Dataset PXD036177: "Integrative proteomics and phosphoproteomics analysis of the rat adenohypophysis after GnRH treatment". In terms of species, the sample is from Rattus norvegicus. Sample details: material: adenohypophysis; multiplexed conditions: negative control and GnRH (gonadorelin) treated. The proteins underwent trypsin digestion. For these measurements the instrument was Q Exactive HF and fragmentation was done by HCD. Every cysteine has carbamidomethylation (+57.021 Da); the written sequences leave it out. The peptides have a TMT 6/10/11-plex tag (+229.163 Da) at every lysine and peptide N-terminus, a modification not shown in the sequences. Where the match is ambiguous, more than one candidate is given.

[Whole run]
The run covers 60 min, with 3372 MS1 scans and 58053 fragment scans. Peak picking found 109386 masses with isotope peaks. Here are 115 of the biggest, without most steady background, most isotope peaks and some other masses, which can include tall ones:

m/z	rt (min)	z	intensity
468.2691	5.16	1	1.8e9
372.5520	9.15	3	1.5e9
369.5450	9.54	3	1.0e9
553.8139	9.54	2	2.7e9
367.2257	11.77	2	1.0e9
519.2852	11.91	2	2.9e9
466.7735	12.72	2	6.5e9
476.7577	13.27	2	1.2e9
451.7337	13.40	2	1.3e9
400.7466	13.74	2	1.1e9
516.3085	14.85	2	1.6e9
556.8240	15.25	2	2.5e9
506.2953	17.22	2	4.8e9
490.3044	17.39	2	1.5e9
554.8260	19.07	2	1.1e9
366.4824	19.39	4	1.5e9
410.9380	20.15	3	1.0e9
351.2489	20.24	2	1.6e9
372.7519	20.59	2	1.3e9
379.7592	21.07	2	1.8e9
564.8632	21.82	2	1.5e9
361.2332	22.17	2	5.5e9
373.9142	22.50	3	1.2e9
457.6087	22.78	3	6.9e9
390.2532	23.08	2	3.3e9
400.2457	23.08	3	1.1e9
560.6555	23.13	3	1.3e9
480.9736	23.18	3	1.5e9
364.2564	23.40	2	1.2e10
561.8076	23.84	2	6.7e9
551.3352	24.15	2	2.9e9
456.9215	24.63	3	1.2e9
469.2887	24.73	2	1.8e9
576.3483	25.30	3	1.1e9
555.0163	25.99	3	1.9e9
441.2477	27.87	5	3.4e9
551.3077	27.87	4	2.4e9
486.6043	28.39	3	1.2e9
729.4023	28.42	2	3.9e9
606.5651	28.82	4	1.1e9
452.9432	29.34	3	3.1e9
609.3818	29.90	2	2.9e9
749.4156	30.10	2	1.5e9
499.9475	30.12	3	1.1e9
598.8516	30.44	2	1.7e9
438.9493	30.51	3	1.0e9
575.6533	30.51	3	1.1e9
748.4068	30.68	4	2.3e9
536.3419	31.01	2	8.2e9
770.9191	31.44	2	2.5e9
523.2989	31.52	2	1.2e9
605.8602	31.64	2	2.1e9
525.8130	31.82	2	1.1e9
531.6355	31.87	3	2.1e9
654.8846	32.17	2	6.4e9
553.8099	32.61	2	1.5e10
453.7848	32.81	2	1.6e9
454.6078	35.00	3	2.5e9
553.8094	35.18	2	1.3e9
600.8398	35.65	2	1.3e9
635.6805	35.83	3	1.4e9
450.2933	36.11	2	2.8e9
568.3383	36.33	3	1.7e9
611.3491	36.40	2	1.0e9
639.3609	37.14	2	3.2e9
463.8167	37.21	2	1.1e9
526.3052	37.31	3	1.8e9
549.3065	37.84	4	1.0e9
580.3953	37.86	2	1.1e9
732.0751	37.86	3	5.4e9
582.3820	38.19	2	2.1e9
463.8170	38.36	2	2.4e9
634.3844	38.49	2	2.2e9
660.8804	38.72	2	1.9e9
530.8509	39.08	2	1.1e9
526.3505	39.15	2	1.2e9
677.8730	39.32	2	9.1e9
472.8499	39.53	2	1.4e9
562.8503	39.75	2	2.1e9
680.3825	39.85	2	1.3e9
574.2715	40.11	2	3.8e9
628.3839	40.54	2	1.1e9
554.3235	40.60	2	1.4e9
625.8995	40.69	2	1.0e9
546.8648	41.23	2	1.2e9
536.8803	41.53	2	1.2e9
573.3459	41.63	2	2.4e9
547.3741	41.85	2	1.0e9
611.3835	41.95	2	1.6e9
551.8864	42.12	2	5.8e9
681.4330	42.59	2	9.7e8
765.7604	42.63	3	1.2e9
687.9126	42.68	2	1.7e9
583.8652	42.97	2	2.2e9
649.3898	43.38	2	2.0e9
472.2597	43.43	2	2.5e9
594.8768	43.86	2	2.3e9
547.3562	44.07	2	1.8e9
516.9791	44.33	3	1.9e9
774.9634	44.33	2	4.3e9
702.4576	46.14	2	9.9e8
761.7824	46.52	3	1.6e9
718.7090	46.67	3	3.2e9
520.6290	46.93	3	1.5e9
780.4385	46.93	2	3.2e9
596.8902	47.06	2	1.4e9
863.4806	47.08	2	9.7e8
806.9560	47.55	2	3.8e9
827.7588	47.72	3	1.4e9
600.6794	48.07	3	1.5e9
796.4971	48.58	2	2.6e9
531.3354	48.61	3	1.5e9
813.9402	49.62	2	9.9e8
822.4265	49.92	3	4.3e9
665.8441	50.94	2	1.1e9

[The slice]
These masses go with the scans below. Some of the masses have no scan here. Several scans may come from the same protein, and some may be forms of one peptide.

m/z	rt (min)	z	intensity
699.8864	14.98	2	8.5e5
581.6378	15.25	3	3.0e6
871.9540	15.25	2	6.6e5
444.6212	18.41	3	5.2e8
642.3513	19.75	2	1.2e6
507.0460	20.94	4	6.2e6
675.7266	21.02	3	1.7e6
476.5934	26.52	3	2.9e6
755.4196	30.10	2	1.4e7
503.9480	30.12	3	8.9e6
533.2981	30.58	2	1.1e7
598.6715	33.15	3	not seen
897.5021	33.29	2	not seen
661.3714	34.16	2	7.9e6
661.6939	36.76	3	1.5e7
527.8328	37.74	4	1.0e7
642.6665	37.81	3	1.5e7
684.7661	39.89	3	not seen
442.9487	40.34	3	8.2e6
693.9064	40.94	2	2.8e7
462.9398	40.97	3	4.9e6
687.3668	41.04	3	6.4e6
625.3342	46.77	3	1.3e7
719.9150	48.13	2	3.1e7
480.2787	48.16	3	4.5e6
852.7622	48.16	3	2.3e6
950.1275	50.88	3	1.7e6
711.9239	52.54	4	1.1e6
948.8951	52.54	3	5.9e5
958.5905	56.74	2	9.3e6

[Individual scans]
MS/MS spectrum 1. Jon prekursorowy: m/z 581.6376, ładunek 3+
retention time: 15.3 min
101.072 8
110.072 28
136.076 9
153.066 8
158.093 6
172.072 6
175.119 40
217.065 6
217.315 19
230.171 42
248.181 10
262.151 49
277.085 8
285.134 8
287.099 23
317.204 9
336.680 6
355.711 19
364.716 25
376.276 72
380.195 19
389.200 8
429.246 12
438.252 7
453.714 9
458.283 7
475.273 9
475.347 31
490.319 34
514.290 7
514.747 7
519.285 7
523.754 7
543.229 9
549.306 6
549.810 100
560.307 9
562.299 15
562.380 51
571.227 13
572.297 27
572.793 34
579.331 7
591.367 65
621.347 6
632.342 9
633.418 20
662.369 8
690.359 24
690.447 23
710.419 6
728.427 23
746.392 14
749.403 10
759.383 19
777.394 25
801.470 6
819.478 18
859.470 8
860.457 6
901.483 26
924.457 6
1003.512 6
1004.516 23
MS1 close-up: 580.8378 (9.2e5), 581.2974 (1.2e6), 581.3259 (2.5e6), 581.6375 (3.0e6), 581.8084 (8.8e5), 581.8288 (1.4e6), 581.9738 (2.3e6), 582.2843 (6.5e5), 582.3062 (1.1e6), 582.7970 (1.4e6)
Matched peaks: 376.276 (y1), 475.347 (y2), 562.380 (y3), 633.418 (y4), 690.447 (y5), 819.478 (y6), 317.204 (b1), 475.273 (b3), 562.299 (b4), 690.359 (b5), 777.394 (b6), 801.470 (y6-H2O), 759.383 (b6-H2O), 662.369 (a5), 749.403 (a6), 560.307 (parent-CH4SO+++), 101.072 (imm(Q)), 230.171 (whole tag)
ID: STGSQSM[+15.9949]EGASVK - 0.99
From: WASH complex subunit 2 (Washc2, Q80X08)

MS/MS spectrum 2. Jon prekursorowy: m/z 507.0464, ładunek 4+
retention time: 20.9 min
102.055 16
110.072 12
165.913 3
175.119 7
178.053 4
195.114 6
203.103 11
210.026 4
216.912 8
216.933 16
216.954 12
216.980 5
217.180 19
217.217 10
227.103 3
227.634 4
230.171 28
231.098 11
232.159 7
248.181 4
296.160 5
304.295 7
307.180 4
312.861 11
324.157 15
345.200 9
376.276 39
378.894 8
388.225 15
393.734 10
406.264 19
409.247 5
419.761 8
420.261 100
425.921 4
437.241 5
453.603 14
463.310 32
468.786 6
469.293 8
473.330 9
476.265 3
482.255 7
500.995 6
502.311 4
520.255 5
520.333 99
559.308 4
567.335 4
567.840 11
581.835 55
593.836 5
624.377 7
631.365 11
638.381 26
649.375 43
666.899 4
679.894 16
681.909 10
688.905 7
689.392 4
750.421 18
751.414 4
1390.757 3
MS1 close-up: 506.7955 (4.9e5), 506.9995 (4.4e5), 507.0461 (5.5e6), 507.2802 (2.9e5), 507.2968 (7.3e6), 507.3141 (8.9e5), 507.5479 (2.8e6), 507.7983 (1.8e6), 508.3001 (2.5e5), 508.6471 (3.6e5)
Matched peaks: 376.276 (y1), 463.310 (y2), 232.159 (y2++), 520.333 (y3), 649.375 (y4), 750.421 (y5), 593.836 (y9++), 345.200 (b1), 482.255 (b2), 420.261 (b3++), 468.786 (b4++), 312.861 (b4+++), 581.835 (b6++), 388.225 (b6+++), 638.381 (b7++), 425.921 (b7+++), 688.905 (b8++), 631.365 (y4-H2O), 679.894 (b8-H2O++), 195.114 (internal-PP), 203.103 (internal-TE-CO), 227.103 (internal-PE), 231.098 (internal-TE), 324.157 (internal-PPE), 437.241 (internal-PPEL), 102.055 (imm(E)), 110.072 (imm(H)), 230.171 (whole tag)
ID: DHKPPELTEGSK - 0.99
From: WASH complex subunit 2 (Washc2, Q80X08)

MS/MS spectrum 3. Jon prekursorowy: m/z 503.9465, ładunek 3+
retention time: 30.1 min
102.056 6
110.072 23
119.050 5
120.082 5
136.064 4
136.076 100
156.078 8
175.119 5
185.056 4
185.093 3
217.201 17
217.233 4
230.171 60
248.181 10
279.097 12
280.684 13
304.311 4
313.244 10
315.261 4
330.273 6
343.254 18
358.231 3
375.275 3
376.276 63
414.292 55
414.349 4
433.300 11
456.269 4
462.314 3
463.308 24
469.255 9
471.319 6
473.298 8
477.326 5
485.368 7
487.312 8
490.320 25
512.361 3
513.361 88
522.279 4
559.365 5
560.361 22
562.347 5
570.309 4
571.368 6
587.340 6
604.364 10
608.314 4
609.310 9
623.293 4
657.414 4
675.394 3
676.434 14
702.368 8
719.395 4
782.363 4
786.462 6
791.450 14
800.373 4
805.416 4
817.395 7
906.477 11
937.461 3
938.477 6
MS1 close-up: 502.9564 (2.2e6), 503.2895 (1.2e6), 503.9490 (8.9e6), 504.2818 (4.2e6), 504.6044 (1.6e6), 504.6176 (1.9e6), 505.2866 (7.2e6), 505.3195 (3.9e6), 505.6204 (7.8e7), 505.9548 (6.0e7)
Matched peaks: 376.276 (y1), 490.320 (y2), 604.364 (y3), 719.395 (y4), 343.254 (b1), 414.292 (b2), 513.361 (b3), 791.450 (b5), 906.477 (b6), 473.298 (y2-NH3), 587.340 (y3-NH3), 702.368 (y4-NH3), 817.395 (y5-NH3), 315.261 (a1), 485.368 (a3), 279.097 (internal-YD), 136.076 (imm(Y)), 230.171 (whole tag)
ID: IAVYDDNNK - 0.90
From: 1-phosphatidylinositol 4,5-bisphosphate phosphodiesterase beta-4 (Plcb4, Q9QW07)

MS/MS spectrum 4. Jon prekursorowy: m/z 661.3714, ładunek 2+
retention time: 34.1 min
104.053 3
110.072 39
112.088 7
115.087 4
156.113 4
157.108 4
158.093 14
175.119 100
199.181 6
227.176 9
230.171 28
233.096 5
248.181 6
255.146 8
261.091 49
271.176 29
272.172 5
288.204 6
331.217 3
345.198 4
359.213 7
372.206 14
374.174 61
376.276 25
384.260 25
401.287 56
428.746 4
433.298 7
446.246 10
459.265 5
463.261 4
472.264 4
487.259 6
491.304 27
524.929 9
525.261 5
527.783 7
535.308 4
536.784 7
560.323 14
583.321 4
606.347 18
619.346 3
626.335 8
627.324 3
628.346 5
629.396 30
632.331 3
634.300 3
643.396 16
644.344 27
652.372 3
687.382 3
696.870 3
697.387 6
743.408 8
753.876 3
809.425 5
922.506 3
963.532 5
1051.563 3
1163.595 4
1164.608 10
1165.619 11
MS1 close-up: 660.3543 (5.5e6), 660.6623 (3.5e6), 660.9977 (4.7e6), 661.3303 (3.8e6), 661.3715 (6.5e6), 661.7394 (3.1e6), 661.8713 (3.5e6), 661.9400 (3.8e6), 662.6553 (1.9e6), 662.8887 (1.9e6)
Matched peaks: 175.119 (y1), 272.172 (y2), 687.382 (y6), 963.532 (y8), 359.213 (b1), 809.425 (b5), 922.506 (b6), 157.108 (y1-H2O), 158.093 (y1-NH3), 255.146 (y2-NH3), 583.321 (y5-NH3), 331.217 (a1), 652.372 (parent-H2O++), 112.088 (imm(R-NH3)), 230.171 (whole tag)
ID: EYLSSLQPR - 0.99
From: THO complex subunit 5 homolog (Thoc5, Q68FX7)

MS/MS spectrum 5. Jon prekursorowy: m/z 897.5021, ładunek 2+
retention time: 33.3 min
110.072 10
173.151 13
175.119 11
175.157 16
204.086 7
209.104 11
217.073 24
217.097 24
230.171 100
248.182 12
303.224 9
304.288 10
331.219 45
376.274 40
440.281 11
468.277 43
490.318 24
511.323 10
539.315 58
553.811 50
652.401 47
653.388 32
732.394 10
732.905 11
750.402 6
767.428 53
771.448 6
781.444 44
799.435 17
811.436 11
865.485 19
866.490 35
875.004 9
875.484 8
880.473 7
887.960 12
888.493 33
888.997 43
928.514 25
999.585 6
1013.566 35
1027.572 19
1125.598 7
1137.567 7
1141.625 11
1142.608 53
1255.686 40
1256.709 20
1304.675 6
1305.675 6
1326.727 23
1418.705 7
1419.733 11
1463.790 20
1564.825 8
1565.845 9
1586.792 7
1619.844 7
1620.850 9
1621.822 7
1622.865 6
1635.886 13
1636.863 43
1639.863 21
Matched peaks: 376.274 (y1), 490.318 (y2), 653.388 (y3), 767.428 (y4), 866.490 (y5), 1013.566 (y6), 1142.608 (y7), 1255.686 (y8), 1326.727 (y9), 1463.790 (y10), 732.394 (y10++), 331.219 (b1), 468.277 (b2), 539.315 (b3), 652.401 (b4), 781.444 (b5), 928.514 (b6), 1027.572 (b7), 1141.625 (b8), 1304.675 (b9), 1418.705 (b10), 750.402 (y4-NH3), 1125.598 (y7-NH3), 303.224 (a1), 440.281 (a2), 511.323 (a3), 999.585 (a7), 888.493 (parent-H2O++), 888.997 (parent-NH3++), 209.104 (internal-HA), 110.072 (imm(H)), 230.171 (whole tag), 1305.675 (b9 isotope)
ID: THAIEFVNYNK - 0.99
From: 1-phosphatidylinositol 4,5-bisphosphate phosphodiesterase beta-4 (Plcb4, Q9QW07)

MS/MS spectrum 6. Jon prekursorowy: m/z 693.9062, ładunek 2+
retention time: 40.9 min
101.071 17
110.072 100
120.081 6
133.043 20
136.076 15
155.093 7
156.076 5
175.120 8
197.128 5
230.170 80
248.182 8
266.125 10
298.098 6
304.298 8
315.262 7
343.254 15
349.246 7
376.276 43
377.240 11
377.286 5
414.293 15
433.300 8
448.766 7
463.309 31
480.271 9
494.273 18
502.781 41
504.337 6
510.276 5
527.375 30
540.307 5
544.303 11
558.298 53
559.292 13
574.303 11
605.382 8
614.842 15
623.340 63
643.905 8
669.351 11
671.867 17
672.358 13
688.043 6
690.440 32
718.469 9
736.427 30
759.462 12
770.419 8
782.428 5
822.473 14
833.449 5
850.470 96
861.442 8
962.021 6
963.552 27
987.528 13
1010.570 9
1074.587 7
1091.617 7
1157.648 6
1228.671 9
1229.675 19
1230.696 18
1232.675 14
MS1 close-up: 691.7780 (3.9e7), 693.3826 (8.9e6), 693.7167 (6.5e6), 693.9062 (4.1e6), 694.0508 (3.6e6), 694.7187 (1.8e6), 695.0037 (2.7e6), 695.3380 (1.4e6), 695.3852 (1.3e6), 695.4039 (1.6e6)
Matched peaks: 376.276 (y1), 504.337 (y2), 605.382 (y3), 718.469 (y4), 1010.570 (y6), 377.240 (b1), 540.307 (b2), 669.351 (b3), 782.428 (b4), 349.246 (a1), 101.071 (imm(Q)), 120.081 (imm(F)), 136.076 (imm(Y)), 230.170 (whole tag)
ID: FYELTQK - 0.90
From: 1-phosphatidylinositol 4,5-bisphosphate phosphodiesterase beta-4 (Plcb4, Q9QW07)

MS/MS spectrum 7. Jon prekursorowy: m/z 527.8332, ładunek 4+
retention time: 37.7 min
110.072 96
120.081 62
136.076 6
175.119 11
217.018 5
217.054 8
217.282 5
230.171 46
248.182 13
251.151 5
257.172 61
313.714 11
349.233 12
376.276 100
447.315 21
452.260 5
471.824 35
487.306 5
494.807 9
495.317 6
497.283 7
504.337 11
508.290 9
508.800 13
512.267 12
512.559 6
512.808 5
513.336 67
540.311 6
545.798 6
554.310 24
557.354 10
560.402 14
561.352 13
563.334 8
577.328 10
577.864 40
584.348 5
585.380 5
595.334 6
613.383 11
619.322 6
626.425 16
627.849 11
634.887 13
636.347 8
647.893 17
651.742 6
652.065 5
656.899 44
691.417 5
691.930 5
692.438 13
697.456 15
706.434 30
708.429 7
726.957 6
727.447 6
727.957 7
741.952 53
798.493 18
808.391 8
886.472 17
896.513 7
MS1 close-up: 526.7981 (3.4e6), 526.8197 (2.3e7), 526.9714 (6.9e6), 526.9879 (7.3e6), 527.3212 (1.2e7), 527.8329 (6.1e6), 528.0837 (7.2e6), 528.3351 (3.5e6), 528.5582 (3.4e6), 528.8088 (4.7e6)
Matched peaks: 376.276 (y1), 513.336 (y2), 257.172 (y2++), 626.425 (y3), 313.714 (y3++), 697.456 (y4), 349.233 (y4++), 585.380 (b3), 471.824 (b4++), 577.864 (b6++), 613.383 (b7++), 656.899 (b8++), 706.434 (b9++), 741.952 (b10++), 798.493 (b11++), 647.893 (b8-H2O++), 251.151 (internal-LH), 110.072 (imm(H)), 230.171 (whole tag)
ID: ELLKPN[+0.9840]ASVALHK - 0.98
From: 26S proteasome regulatory subunit 6B (Psmc4, Q63570)

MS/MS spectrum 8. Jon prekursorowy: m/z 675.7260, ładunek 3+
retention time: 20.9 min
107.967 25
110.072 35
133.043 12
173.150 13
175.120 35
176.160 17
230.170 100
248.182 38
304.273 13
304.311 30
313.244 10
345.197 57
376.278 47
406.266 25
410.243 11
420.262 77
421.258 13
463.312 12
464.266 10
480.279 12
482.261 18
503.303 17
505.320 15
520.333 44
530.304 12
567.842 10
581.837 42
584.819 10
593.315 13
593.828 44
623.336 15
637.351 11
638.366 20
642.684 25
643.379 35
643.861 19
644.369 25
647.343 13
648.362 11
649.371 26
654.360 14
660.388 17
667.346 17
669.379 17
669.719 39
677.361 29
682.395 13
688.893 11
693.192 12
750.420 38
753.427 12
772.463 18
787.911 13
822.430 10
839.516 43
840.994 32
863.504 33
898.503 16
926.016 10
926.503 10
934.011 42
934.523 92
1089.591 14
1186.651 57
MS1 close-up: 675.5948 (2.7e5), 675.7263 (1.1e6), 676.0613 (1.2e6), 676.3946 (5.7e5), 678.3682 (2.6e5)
The same neutral mass as scan 2, at another charge and at about the same time. Recurring here: scan 2's b7++, b8++, y1, y2, y3, y4, y5 and y9++.
Matched peaks: 376.278 (y1), 463.312 (y2), 520.333 (y3), 649.371 (y4), 750.420 (y5), 863.504 (y6), 1089.591 (y8), 1186.651 (y9), 593.828 (y9++), 772.463 (y10++), 840.994 (y11++), 345.197 (b1), 482.261 (b2), 839.516 (b3), 420.262 (b3++), 581.837 (b6++), 638.366 (b7++), 688.893 (b8++), 753.427 (b9++), 503.303 (y3-NH3), 584.819 (y9-H2O++), 669.719 (parent-H2O+++), 110.072 (imm(H)), 230.170 (whole tag)
ID: DHKPPELTEGSK - 0.99
From: WASH complex subunit 2 (Washc2, Q80X08)

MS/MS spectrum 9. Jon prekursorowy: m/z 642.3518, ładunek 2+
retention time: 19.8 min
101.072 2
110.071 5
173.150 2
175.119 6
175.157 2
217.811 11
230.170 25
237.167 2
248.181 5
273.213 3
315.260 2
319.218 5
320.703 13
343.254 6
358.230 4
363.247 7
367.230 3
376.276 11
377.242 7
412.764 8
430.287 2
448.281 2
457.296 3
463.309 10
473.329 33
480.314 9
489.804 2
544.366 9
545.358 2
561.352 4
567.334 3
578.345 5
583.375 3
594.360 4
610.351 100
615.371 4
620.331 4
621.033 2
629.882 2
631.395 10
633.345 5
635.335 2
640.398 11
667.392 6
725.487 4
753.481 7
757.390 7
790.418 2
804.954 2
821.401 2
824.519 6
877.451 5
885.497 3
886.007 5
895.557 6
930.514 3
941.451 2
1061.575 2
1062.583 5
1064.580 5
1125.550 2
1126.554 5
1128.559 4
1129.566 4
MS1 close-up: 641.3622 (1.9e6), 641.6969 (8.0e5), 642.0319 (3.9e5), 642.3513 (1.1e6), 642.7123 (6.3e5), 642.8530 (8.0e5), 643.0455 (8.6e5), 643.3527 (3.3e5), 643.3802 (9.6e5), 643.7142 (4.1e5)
Matched peaks: 376.276 (y1), 463.309 (y2), 578.345 (y3), 941.451 (y6), 343.254 (b1), 430.287 (b2), 821.401 (b5), 790.418 (y5-CH4SO), 877.451 (y6-CH4SO), 315.260 (a1), 610.351 (parent-CH4SO++), 633.345 (parent-H2O++), 230.170 (whole tag)
ID: LSM[+15.9949]EDSK - 0.55 or ISM[+15.9949]EN[+0.9840]SK - 0.10
From: Regulation of nuclear pre-mRNA domain-containing protein (Rprd1b, B5DEK0), if the peptide is right

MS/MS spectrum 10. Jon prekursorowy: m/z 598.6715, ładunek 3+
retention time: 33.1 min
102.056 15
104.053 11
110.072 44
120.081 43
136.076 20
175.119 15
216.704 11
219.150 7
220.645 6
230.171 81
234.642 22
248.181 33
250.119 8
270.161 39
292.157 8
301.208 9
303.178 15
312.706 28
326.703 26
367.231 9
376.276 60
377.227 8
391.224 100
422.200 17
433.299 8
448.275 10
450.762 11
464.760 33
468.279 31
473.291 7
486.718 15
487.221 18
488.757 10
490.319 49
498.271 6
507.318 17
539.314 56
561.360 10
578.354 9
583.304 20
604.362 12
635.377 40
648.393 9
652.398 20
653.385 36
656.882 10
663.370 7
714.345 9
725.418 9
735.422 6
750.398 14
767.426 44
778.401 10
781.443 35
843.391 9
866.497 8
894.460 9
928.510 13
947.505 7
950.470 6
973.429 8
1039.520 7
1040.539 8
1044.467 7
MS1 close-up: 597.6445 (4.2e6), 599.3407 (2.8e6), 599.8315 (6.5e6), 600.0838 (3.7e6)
The same neutral mass as scan 5, in a different charge state and at about the same time. Recurring here: that scan's b4, b5, b6, y1, y2, y3, y4 and y5.
Matched peaks: 376.276 (y1), 490.319 (y2), 653.385 (y3), 767.426 (y4), 866.497 (y5), 468.279 (b2), 234.642 (b2++), 539.314 (b3), 270.161 (b3++), 652.398 (b4), 326.703 (b4++), 781.443 (b5), 391.224 (b5++), 928.510 (b6), 464.760 (b6++), 473.291 (y2-NH3), 750.398 (y4-NH3), 102.056 (imm(E)), 110.072 (imm(H)), 120.081 (imm(F)), 136.076 (imm(Y)), 230.171 (whole tag)
ID: THAIEFVNYNK - 0.98
From: 1-phosphatidylinositol 4,5-bisphosphate phosphodiesterase beta-4 (Plcb4, Q9QW07)
Further peaks fit a co-eluting peptide: HSEMEEAIGAMK (3+), giving 507.318 (y2), 578.354 (y3), 583.304 (b3), 635.377 (y4), 714.345 (b4), 843.391 (b5)

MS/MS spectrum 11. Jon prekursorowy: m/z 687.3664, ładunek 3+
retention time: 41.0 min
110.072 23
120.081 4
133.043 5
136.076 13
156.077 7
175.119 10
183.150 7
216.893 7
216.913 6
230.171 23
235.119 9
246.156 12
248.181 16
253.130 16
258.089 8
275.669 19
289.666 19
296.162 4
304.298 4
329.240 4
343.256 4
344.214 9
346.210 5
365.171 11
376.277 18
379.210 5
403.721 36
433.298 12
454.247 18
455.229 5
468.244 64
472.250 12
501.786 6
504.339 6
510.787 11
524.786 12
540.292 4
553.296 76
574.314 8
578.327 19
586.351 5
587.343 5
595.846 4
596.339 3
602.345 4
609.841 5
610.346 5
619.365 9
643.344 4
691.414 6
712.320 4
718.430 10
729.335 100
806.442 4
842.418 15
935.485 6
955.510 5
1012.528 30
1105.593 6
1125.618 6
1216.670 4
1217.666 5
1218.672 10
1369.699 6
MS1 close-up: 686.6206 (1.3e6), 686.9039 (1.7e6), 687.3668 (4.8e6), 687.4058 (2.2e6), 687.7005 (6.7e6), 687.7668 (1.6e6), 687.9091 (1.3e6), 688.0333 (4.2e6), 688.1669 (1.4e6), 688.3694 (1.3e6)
Matched peaks: 175.119 (y1), 246.156 (y2), 472.250 (y4), 729.335 (y6), 365.171 (y6++), 842.418 (y7), 955.510 (y8), 1012.528 (y9), 1125.618 (y10), 1369.699 (y12), 344.214 (b1), 578.327 (b3), 289.666 (b3++), 691.414 (b4), 346.210 (b4++), 806.442 (b5), 403.721 (b5++), 935.485 (b6), 468.244 (b6++), 524.786 (b7++), 1105.593 (b8), 553.296 (b8++), 1218.672 (b9), 609.841 (b9++), 454.247 (y4-H2O), 455.229 (y4-NH3), 712.320 (y6-NH3), 235.119 (internal-PH), 110.072 (imm(H)), 133.043 (imm(C(cam))), 230.171 (whole tag), 610.346 (b9++ isotope)
ID: NPHIDEIGLIPCPEAR - 0.99
From: Protein prenyltransferase alpha subunit repeat containing 1, isoform CRA_b (Ptar1, A6I0N9)

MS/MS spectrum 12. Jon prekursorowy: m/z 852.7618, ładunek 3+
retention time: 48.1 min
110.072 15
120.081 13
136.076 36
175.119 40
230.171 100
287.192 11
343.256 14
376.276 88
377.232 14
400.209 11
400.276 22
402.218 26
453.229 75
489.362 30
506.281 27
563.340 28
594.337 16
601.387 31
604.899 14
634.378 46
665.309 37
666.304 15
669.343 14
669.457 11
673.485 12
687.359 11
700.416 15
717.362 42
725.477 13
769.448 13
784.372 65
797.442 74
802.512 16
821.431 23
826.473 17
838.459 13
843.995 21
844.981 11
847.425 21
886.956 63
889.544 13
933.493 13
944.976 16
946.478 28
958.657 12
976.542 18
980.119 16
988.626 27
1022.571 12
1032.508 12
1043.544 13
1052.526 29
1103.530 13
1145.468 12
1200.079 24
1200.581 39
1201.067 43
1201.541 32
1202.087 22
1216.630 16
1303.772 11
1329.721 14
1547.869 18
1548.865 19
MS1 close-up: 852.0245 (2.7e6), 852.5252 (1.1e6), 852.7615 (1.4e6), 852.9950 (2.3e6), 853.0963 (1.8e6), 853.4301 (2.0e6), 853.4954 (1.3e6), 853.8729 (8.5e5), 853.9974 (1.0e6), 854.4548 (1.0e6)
Matched peaks: 175.119 (y1), 453.229 (y3), 665.309 (y5), 1022.571 (y6), 886.956 (y13++), 506.281 (b2), 669.343 (b3), 784.372 (b4), 1145.468 (b8), 946.478 (b12++), 1052.526 (b14++), 120.081 (imm(F)), 136.076 (imm(Y)), 230.171 (whole tag)
ID: FEYN[+0.9840]GSCGYLLKPDFMR - 0.99
From: 1-phosphatidylinositol 4,5-bisphosphate phosphodiesterase beta-4 (Plcb4, Q9QW07)

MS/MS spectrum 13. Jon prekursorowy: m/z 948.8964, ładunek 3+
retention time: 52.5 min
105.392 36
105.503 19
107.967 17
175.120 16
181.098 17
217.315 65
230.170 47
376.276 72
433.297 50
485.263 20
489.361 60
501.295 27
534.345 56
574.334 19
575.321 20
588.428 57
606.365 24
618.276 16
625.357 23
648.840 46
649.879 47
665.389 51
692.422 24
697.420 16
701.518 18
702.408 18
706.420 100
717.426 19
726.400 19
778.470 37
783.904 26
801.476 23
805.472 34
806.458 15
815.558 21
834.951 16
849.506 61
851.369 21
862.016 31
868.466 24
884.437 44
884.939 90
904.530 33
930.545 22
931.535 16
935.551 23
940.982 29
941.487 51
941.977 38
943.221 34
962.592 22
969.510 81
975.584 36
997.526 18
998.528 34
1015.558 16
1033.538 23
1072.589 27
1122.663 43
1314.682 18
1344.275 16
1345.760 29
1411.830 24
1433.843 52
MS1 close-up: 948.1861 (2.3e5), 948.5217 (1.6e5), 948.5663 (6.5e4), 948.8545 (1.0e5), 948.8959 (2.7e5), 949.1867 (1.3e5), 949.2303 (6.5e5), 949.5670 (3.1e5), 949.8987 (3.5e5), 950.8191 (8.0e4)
Matched peaks: 376.276 (y1), 489.361 (y2), 588.428 (y3), 701.518 (y4), 815.558 (y5), 975.584 (y6), 1122.663 (y7), 1433.843 (y10), 717.426 (y10++), 501.295 (b5++), 606.365 (b7++), 649.879 (b8++), 1411.830 (b9), 706.420 (b9++), 805.472 (b11++), 862.016 (b12++), 935.551 (b13++), 1015.558 (b14++), 1072.589 (b15++), 697.420 (b9-H2O++), 943.221 (parent-NH3+++), 230.170 (whole tag)
ID: NEGNKPLSLPTIFCNIVLK - 0.99
From: 1-phosphatidylinositol 4,5-bisphosphate phosphodiesterase beta-4 (Plcb4, Q9QW07)
Further peaks fit a co-eluting peptide: KADCTITMADSDLLALMTGK (3+), giving 433.297 (y2), 534.345 (y3), 665.389 (y4), 778.470 (y5), 849.506 (y6), 962.592 (y7)

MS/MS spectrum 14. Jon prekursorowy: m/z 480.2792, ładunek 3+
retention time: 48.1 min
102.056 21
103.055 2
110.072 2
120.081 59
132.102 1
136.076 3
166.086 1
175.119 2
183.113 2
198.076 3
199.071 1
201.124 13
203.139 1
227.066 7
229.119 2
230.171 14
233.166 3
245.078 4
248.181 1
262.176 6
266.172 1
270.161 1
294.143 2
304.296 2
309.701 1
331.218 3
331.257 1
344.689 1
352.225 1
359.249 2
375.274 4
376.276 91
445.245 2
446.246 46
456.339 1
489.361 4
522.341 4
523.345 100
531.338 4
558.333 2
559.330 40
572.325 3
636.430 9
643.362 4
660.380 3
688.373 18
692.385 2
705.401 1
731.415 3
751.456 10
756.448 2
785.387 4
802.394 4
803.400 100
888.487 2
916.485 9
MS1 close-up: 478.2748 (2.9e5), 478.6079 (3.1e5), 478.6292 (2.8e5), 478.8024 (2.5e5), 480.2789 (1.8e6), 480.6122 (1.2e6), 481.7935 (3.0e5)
Matched peaks: 376.276 (y1), 523.345 (y2), 262.176 (y2++), 636.430 (y3), 751.456 (y4), 331.218 (b1), 446.246 (b2), 559.330 (b3), 688.373 (b4), 803.400 (b5), 916.485 (b6), 359.249 (y1-NH3), 785.387 (b5-H2O), 531.338 (a3), 660.380 (a4), 888.487 (a6), 201.124 (internal-DI-CO), 227.066 (internal-ED-H2O), 229.119 (internal-DI), 245.078 (internal-ED), 102.056 (imm(E)), 120.081 (imm(F)), 230.171 (whole tag)
ID: TDIEDLFK - 0.99
From: 1-phosphatidylinositol 4,5-bisphosphate phosphodiesterase beta-4 (Plcb4, Q9QW07)

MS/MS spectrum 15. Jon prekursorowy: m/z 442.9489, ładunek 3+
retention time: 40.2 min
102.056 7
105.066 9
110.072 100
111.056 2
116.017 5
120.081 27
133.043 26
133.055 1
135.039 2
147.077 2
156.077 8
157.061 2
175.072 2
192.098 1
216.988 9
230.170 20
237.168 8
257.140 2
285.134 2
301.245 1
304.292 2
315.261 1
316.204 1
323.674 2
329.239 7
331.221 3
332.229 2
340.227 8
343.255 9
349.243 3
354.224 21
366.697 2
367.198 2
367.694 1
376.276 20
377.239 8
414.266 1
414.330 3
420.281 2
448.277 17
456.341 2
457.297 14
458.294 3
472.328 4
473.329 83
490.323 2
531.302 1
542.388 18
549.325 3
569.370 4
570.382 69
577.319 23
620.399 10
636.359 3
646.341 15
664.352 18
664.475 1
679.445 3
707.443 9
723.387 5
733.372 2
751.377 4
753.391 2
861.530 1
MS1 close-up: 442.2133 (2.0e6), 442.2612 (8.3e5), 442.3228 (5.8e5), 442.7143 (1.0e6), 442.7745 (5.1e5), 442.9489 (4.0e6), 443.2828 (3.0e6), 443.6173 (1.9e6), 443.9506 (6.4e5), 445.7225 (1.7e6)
Matched peaks: 376.276 (y1), 473.329 (y2), 237.168 (y2++), 620.399 (y3), 343.255 (b1), 457.297 (b3), 570.382 (b4), 707.443 (b5), 354.224 (b5++), 315.261 (a1), 542.388 (a4), 679.445 (a5), 257.140 (internal-HF-CO), 285.134 (internal-HF), 110.072 (imm(H)), 120.081 (imm(F)), 230.170 (whole tag)
ID: LGGLHFPK - 0.99
From: THO complex subunit 5 homolog (Thoc5, Q68FX7)

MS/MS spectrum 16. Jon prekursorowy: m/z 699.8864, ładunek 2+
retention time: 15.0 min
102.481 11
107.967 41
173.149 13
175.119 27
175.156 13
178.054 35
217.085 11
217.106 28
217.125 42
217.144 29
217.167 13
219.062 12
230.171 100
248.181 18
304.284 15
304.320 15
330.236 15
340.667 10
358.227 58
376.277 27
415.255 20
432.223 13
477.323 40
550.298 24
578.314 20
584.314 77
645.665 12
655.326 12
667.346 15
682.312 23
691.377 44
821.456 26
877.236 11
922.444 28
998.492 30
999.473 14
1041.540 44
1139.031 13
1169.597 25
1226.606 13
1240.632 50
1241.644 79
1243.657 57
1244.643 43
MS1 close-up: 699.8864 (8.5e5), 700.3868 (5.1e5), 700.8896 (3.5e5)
Matched peaks: 376.277 (y1), 477.323 (y2), 821.456 (y5), 1041.540 (y7), 358.227 (b1), 415.255 (b2), 578.314 (b3), 922.444 (b6), 330.236 (a1), 691.377 (parent-NH3++), 230.171 (whole tag)
ID: QGYSQETK - 0.95
From: Protein prenyltransferase alpha subunit repeat containing 1, isoform CRA_b (Ptar1, A6I0N9)

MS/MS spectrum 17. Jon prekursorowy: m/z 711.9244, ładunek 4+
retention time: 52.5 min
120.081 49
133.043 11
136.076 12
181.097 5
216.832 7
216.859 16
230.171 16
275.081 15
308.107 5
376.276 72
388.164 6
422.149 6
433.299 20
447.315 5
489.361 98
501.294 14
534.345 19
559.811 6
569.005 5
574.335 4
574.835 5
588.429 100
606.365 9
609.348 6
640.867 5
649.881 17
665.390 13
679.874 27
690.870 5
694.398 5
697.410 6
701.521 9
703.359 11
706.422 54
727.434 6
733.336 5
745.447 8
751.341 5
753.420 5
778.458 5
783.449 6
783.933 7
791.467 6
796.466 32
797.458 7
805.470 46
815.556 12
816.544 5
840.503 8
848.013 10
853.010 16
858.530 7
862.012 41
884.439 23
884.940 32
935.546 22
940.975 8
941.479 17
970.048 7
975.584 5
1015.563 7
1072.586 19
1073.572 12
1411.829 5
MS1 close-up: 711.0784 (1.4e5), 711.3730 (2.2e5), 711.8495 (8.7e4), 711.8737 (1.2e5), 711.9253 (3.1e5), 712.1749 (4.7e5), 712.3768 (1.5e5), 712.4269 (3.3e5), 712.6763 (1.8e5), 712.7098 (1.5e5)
The same neutral mass as scan 13, in a different charge state and at about the same time. The peaks in common include that scan's b14++, b15++, y1, y2, y3, y4, y5 and y6.
Matched peaks: 376.276 (y1), 489.361 (y2), 588.429 (y3), 701.521 (y4), 815.556 (y5), 975.584 (y6), 501.294 (b5++), 606.365 (b7++), 649.881 (b8++), 1411.829 (b9), 706.422 (b9++), 805.470 (b11++), 862.012 (b12++), 935.546 (b13++), 1015.563 (b14++), 1072.586 (b15++), 640.867 (b8-H2O++), 697.410 (b9-H2O++), 796.466 (b11-H2O++), 853.010 (b12-H2O++), 275.081 (internal-CN), 308.107 (internal-FC), 388.164 (internal-CNI), 422.149 (internal-FCN), 733.336 (internal-PTIFCN), 120.081 (imm(F)), 133.043 (imm(C(cam))), 230.171 (whole tag)
ID: NEGNKPLSLPTIFCNIVLK - 0.99
From: 1-phosphatidylinositol 4,5-bisphosphate phosphodiesterase beta-4 (Plcb4, Q9QW07)

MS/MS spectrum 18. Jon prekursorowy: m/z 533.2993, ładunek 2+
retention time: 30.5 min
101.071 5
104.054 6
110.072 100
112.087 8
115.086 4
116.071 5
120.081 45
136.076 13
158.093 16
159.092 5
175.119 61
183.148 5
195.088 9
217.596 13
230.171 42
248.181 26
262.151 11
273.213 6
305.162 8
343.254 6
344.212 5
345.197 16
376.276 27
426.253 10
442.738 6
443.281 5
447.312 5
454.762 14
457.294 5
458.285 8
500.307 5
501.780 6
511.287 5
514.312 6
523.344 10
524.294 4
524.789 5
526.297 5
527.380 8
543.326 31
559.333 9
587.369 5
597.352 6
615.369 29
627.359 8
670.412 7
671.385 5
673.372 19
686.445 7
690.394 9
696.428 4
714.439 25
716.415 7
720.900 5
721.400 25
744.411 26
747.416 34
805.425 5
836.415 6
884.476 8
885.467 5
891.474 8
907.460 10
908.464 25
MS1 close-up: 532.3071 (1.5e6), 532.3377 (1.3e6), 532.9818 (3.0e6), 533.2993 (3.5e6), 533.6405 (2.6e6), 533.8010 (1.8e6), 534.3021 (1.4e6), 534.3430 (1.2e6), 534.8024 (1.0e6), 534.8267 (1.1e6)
Matched peaks: 175.119 (y1), 721.400 (y6), 345.197 (b1), 458.285 (b2), 559.333 (b3), 673.372 (b4), 744.411 (b5), 891.474 (b6), 158.093 (y1-NH3), 305.162 (y2-NH3), 716.415 (a5), 524.294 (parent-H2O++), 524.789 (parent-NH3++), 112.087 (imm(R-NH3)), 120.081 (imm(F)), 230.171 (whole tag)
ID: DITNAFR - 0.98
From: Protein prenyltransferase alpha subunit repeat containing 1, isoform CRA_b (Ptar1, A6I0N9)

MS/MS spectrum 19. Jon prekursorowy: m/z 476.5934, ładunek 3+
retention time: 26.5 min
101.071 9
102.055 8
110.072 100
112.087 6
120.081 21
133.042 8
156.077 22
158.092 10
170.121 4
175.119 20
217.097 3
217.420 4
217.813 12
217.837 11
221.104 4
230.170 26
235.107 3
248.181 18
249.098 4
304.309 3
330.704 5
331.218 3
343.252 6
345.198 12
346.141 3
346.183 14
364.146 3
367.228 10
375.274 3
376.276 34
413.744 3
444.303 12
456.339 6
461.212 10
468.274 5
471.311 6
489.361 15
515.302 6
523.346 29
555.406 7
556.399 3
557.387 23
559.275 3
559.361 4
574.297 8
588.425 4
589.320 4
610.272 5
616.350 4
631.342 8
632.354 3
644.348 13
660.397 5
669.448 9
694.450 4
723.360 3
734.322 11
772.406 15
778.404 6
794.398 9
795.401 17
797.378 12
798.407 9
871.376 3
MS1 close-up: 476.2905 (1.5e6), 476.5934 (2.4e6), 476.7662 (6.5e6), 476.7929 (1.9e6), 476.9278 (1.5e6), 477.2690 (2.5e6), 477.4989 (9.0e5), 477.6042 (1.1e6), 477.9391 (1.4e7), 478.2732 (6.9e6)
Matched peaks: 175.119 (y1), 346.183 (y4), 461.212 (y5), 574.297 (y6), 734.322 (y7), 871.376 (y8), 331.218 (b1), 444.303 (b2), 557.387 (b3), 694.450 (b4), 158.092 (y1-NH3), 110.072 (imm(H)), 112.087 (imm(R-NH3)), 133.042 (imm(C(cam))), 230.170 (whole tag)
ID: TIIHCLN[+0.9840]GGGR - 0.99
From: protein-tyrosine-phosphatase (Ptprk, A0ABK0LF19)

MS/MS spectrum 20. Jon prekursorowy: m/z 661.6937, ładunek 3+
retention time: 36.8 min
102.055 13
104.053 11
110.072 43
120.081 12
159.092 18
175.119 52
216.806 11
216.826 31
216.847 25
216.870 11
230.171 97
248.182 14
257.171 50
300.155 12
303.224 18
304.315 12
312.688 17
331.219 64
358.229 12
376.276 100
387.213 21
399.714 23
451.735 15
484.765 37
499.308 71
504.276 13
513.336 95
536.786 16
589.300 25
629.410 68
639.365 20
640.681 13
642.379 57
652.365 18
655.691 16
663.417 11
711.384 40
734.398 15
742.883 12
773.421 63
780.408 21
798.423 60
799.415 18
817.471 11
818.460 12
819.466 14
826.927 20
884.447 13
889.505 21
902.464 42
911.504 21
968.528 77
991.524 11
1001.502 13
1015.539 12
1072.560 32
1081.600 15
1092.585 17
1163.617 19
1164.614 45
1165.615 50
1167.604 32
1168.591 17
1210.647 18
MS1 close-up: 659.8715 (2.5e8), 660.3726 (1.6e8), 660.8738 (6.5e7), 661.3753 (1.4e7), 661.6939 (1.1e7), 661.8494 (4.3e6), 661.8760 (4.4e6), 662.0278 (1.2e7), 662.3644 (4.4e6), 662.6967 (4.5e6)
Matched peaks: 376.276 (y1), 513.336 (y2), 257.171 (y2++), 642.379 (y3), 773.421 (y4), 387.213 (y4++), 902.464 (y5), 451.735 (y5++), 1015.539 (y6), 1072.560 (y7), 536.786 (y7++), 742.883 (y11++), 826.927 (y13++), 331.219 (b1), 499.308 (b3), 711.384 (b5), 798.423 (b6), 911.504 (b7), 968.528 (b8), 1081.600 (b9), 1210.647 (b10), 312.688 (y3-H2O++), 884.447 (y5-H2O), 780.408 (b6-H2O), 303.224 (a1), 655.691 (parent-H2O+++), 300.155 (internal-GLE), 102.055 (imm(E)), 104.053 (imm(M)), 110.072 (imm(H)), 230.171 (whole tag)
ID: TPAPDSLGLEMEHK - 0.99
From: Protein prenyltransferase alpha subunit repeat containing 1, isoform CRA_b (Ptar1, A6I0N9)

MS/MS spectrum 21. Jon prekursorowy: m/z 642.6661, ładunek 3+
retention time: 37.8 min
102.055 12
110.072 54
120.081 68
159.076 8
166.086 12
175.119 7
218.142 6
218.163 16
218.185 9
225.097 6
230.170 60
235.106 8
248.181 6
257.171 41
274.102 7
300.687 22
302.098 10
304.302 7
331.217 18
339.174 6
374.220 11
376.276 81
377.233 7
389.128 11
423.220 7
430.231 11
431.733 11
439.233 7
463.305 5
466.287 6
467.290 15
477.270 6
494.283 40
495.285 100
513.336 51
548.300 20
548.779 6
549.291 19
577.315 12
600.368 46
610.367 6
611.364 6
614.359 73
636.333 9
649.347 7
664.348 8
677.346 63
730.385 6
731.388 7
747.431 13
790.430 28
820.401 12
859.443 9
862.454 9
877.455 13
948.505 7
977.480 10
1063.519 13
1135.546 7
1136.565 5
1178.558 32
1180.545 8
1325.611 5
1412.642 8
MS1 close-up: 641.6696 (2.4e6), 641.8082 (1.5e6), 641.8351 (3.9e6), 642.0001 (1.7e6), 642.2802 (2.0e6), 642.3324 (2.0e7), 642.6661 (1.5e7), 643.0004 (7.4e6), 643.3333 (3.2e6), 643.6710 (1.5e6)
Matched peaks: 376.276 (y1), 513.336 (y2), 257.171 (y2++), 600.368 (y3), 300.687 (y3++), 747.431 (y4), 374.220 (y4++), 862.454 (y5), 431.733 (y5++), 977.480 (y6), 1135.546 (y8), 377.233 (b1), 548.300 (b3), 677.346 (b4), 790.430 (b5), 877.455 (b6), 948.505 (b7), 1063.519 (b8), 1178.558 (b9), 1325.611 (b10), 1412.642 (b11), 423.220 (y5-NH3++), 859.443 (b6-H2O), 649.347 (a4), 636.333 (parent-H2O+++), 159.076 (internal-SA), 225.097 (internal-SH), 235.106 (internal-FS), 274.102 (internal-SAD), 302.098 (internal-ADD), 389.128 (internal-SADD), 102.055 (imm(E)), 110.072 (imm(H)), 120.081 (imm(F)), 230.170 (whole tag)
ID: FGNELSADDFSHK selected as M+1 - 0.99
From: 1-phosphatidylinositol 4,5-bisphosphate phosphodiesterase beta-4 (Plcb4, Q9QW07)

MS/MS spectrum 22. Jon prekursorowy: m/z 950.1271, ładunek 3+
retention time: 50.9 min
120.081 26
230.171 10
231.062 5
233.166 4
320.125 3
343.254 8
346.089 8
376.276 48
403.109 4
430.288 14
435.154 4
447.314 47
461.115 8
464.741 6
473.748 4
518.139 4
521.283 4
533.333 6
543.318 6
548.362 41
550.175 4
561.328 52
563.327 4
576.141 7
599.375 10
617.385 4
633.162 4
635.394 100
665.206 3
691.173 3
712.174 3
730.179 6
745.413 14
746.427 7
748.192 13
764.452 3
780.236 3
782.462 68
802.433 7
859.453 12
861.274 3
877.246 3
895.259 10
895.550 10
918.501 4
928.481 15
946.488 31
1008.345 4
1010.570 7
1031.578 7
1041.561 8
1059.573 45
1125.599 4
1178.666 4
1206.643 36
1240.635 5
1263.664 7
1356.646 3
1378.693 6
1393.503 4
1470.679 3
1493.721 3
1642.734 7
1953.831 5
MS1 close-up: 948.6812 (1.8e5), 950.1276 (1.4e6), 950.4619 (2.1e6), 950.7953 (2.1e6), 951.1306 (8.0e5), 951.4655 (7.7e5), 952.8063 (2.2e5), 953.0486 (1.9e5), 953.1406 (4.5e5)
Matched peaks: 376.276 (y1), 447.314 (y2), 548.362 (y3), 635.394 (y4), 782.462 (y5), 895.550 (y6), 1010.570 (y7), 1125.599 (y8), 1240.635 (y9), 1470.679 (y11), 1642.734 (y13), 343.254 (b1), 430.288 (b2), 561.328 (b3), 745.413 (b5), 802.433 (b6), 859.453 (b7), 946.488 (b8), 1059.573 (b9), 1206.643 (b10), 1263.664 (b11), 1378.693 (b12), 1493.721 (b13), 1953.831 (b17), 617.385 (y4-H2O), 764.452 (y5-H2O), 543.318 (b3-H2O), 928.481 (b8-H2O), 1041.561 (b9-H2O), 533.333 (a3), 1031.578 (a9), 231.062 (internal-DD), 320.125 (internal-FGD), 346.089 (internal-DDD), 403.109 (internal-GDDD), 435.154 (internal-FGDD), 461.115 (internal-DDDD), 120.081 (imm(F)), 230.171 (whole tag)
ID: LSMPSGGSLFGDDDDDDLFSTAK - 0.99
From: WASH complex subunit 2 (Washc2, Q80X08)

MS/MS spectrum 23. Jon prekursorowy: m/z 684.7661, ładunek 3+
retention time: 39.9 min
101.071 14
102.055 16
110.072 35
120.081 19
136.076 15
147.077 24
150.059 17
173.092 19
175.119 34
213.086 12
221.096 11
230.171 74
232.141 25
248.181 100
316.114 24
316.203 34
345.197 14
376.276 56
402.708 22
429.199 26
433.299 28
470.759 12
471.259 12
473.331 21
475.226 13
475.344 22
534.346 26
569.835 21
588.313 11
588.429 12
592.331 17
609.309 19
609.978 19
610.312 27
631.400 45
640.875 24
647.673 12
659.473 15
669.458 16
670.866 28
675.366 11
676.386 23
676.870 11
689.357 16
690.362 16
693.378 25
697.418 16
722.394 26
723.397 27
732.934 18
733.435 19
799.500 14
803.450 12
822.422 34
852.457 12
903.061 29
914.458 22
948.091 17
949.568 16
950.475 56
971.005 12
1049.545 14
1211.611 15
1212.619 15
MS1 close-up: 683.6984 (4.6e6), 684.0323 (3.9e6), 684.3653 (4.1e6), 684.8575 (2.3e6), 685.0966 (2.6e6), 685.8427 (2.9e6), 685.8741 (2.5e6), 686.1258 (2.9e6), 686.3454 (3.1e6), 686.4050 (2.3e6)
Matched peaks: -
ID: no peptide assigned

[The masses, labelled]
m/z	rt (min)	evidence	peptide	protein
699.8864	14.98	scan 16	QGYSQETK	Ptar1
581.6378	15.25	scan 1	STGSQSM[+15.9949]EGASVK	Washc2
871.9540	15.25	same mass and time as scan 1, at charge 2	STGSQSM[+15.9949]EGASVK	Washc2
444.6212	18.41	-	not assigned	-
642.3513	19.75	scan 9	LSM[+15.9949]EDSK (uncertain)	Rprd1b, if the peptide is right
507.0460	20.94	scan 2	DHKPPELTEGSK	Washc2
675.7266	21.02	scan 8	DHKPPELTEGSK	Washc2
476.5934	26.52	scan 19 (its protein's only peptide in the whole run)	TIIHCLN[+0.9840]GGGR	Ptprk (rests on one peptide)
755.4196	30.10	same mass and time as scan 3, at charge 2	IAVYDDNNK	Plcb4
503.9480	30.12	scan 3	IAVYDDNNK	Plcb4
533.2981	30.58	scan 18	DITNAFR	Ptar1
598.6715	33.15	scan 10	THAIEFVNYNK	Plcb4
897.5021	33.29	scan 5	THAIEFVNYNK	Plcb4
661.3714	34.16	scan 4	EYLSSLQPR	Thoc5
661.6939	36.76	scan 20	TPAPDSLGLEMEHK	Ptar1
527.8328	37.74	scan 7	ELLKPN[+0.9840]ASVALHK	Psmc4
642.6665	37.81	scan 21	FGNELSADDFSHK selected as M+1	Plcb4
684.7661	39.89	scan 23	not assigned	-
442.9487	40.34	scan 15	LGGLHFPK	Thoc5
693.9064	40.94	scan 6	FYELTQK	Plcb4
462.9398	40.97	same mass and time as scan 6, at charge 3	FYELTQK	Plcb4
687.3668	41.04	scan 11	NPHIDEIGLIPCPEAR	Ptar1
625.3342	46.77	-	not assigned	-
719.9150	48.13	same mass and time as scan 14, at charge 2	TDIEDLFK	Plcb4
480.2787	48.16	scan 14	TDIEDLFK	Plcb4
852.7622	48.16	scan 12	FEYN[+0.9840]GSCGYLLKPDFMR	Plcb4
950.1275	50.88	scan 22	LSMPSGGSLFGDDDDDDLFSTAK	Washc2
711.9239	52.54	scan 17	NEGNKPLSLPTIFCNIVLK	Plcb4
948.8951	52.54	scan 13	NEGNKPLSLPTIFCNIVLK	Plcb4
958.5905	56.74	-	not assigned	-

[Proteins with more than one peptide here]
- Scans 1, 2, 8 and 22: 3 peptides of WASH complex subunit 2 (Washc2, Q80X08). These scans cover residues 863-885, 903-914 and 1127-1139 of its 1328 residues.
- Scans 3, 5, 6, 10, 12, 13, 14, 17 and 21: 7 peptides of 1-phosphatidylinositol 4,5-bisphosphate phosphodiesterase beta-4 (Plcb4, Q9QW07). These scans cover residues 209-215, 220-227, 516-528, 606-616, 665-681, 772-780 and 803-821 of its 1175 residues.
- Scans 4 and 15: 2 peptides of THO complex subunit 5 homolog (Thoc5, Q68FX7). These scans cover residues 224-232 and 446-453 of its 682 residues.
- Scans 11, 16, 18 and 20: 4 peptides of Protein prenyltransferase alpha subunit repeat containing 1, isoform CRA_b (Ptar1, A6I0N9). These scans cover residues 18-24, 26-41, 370-377 and 382-395 of its 425 residues.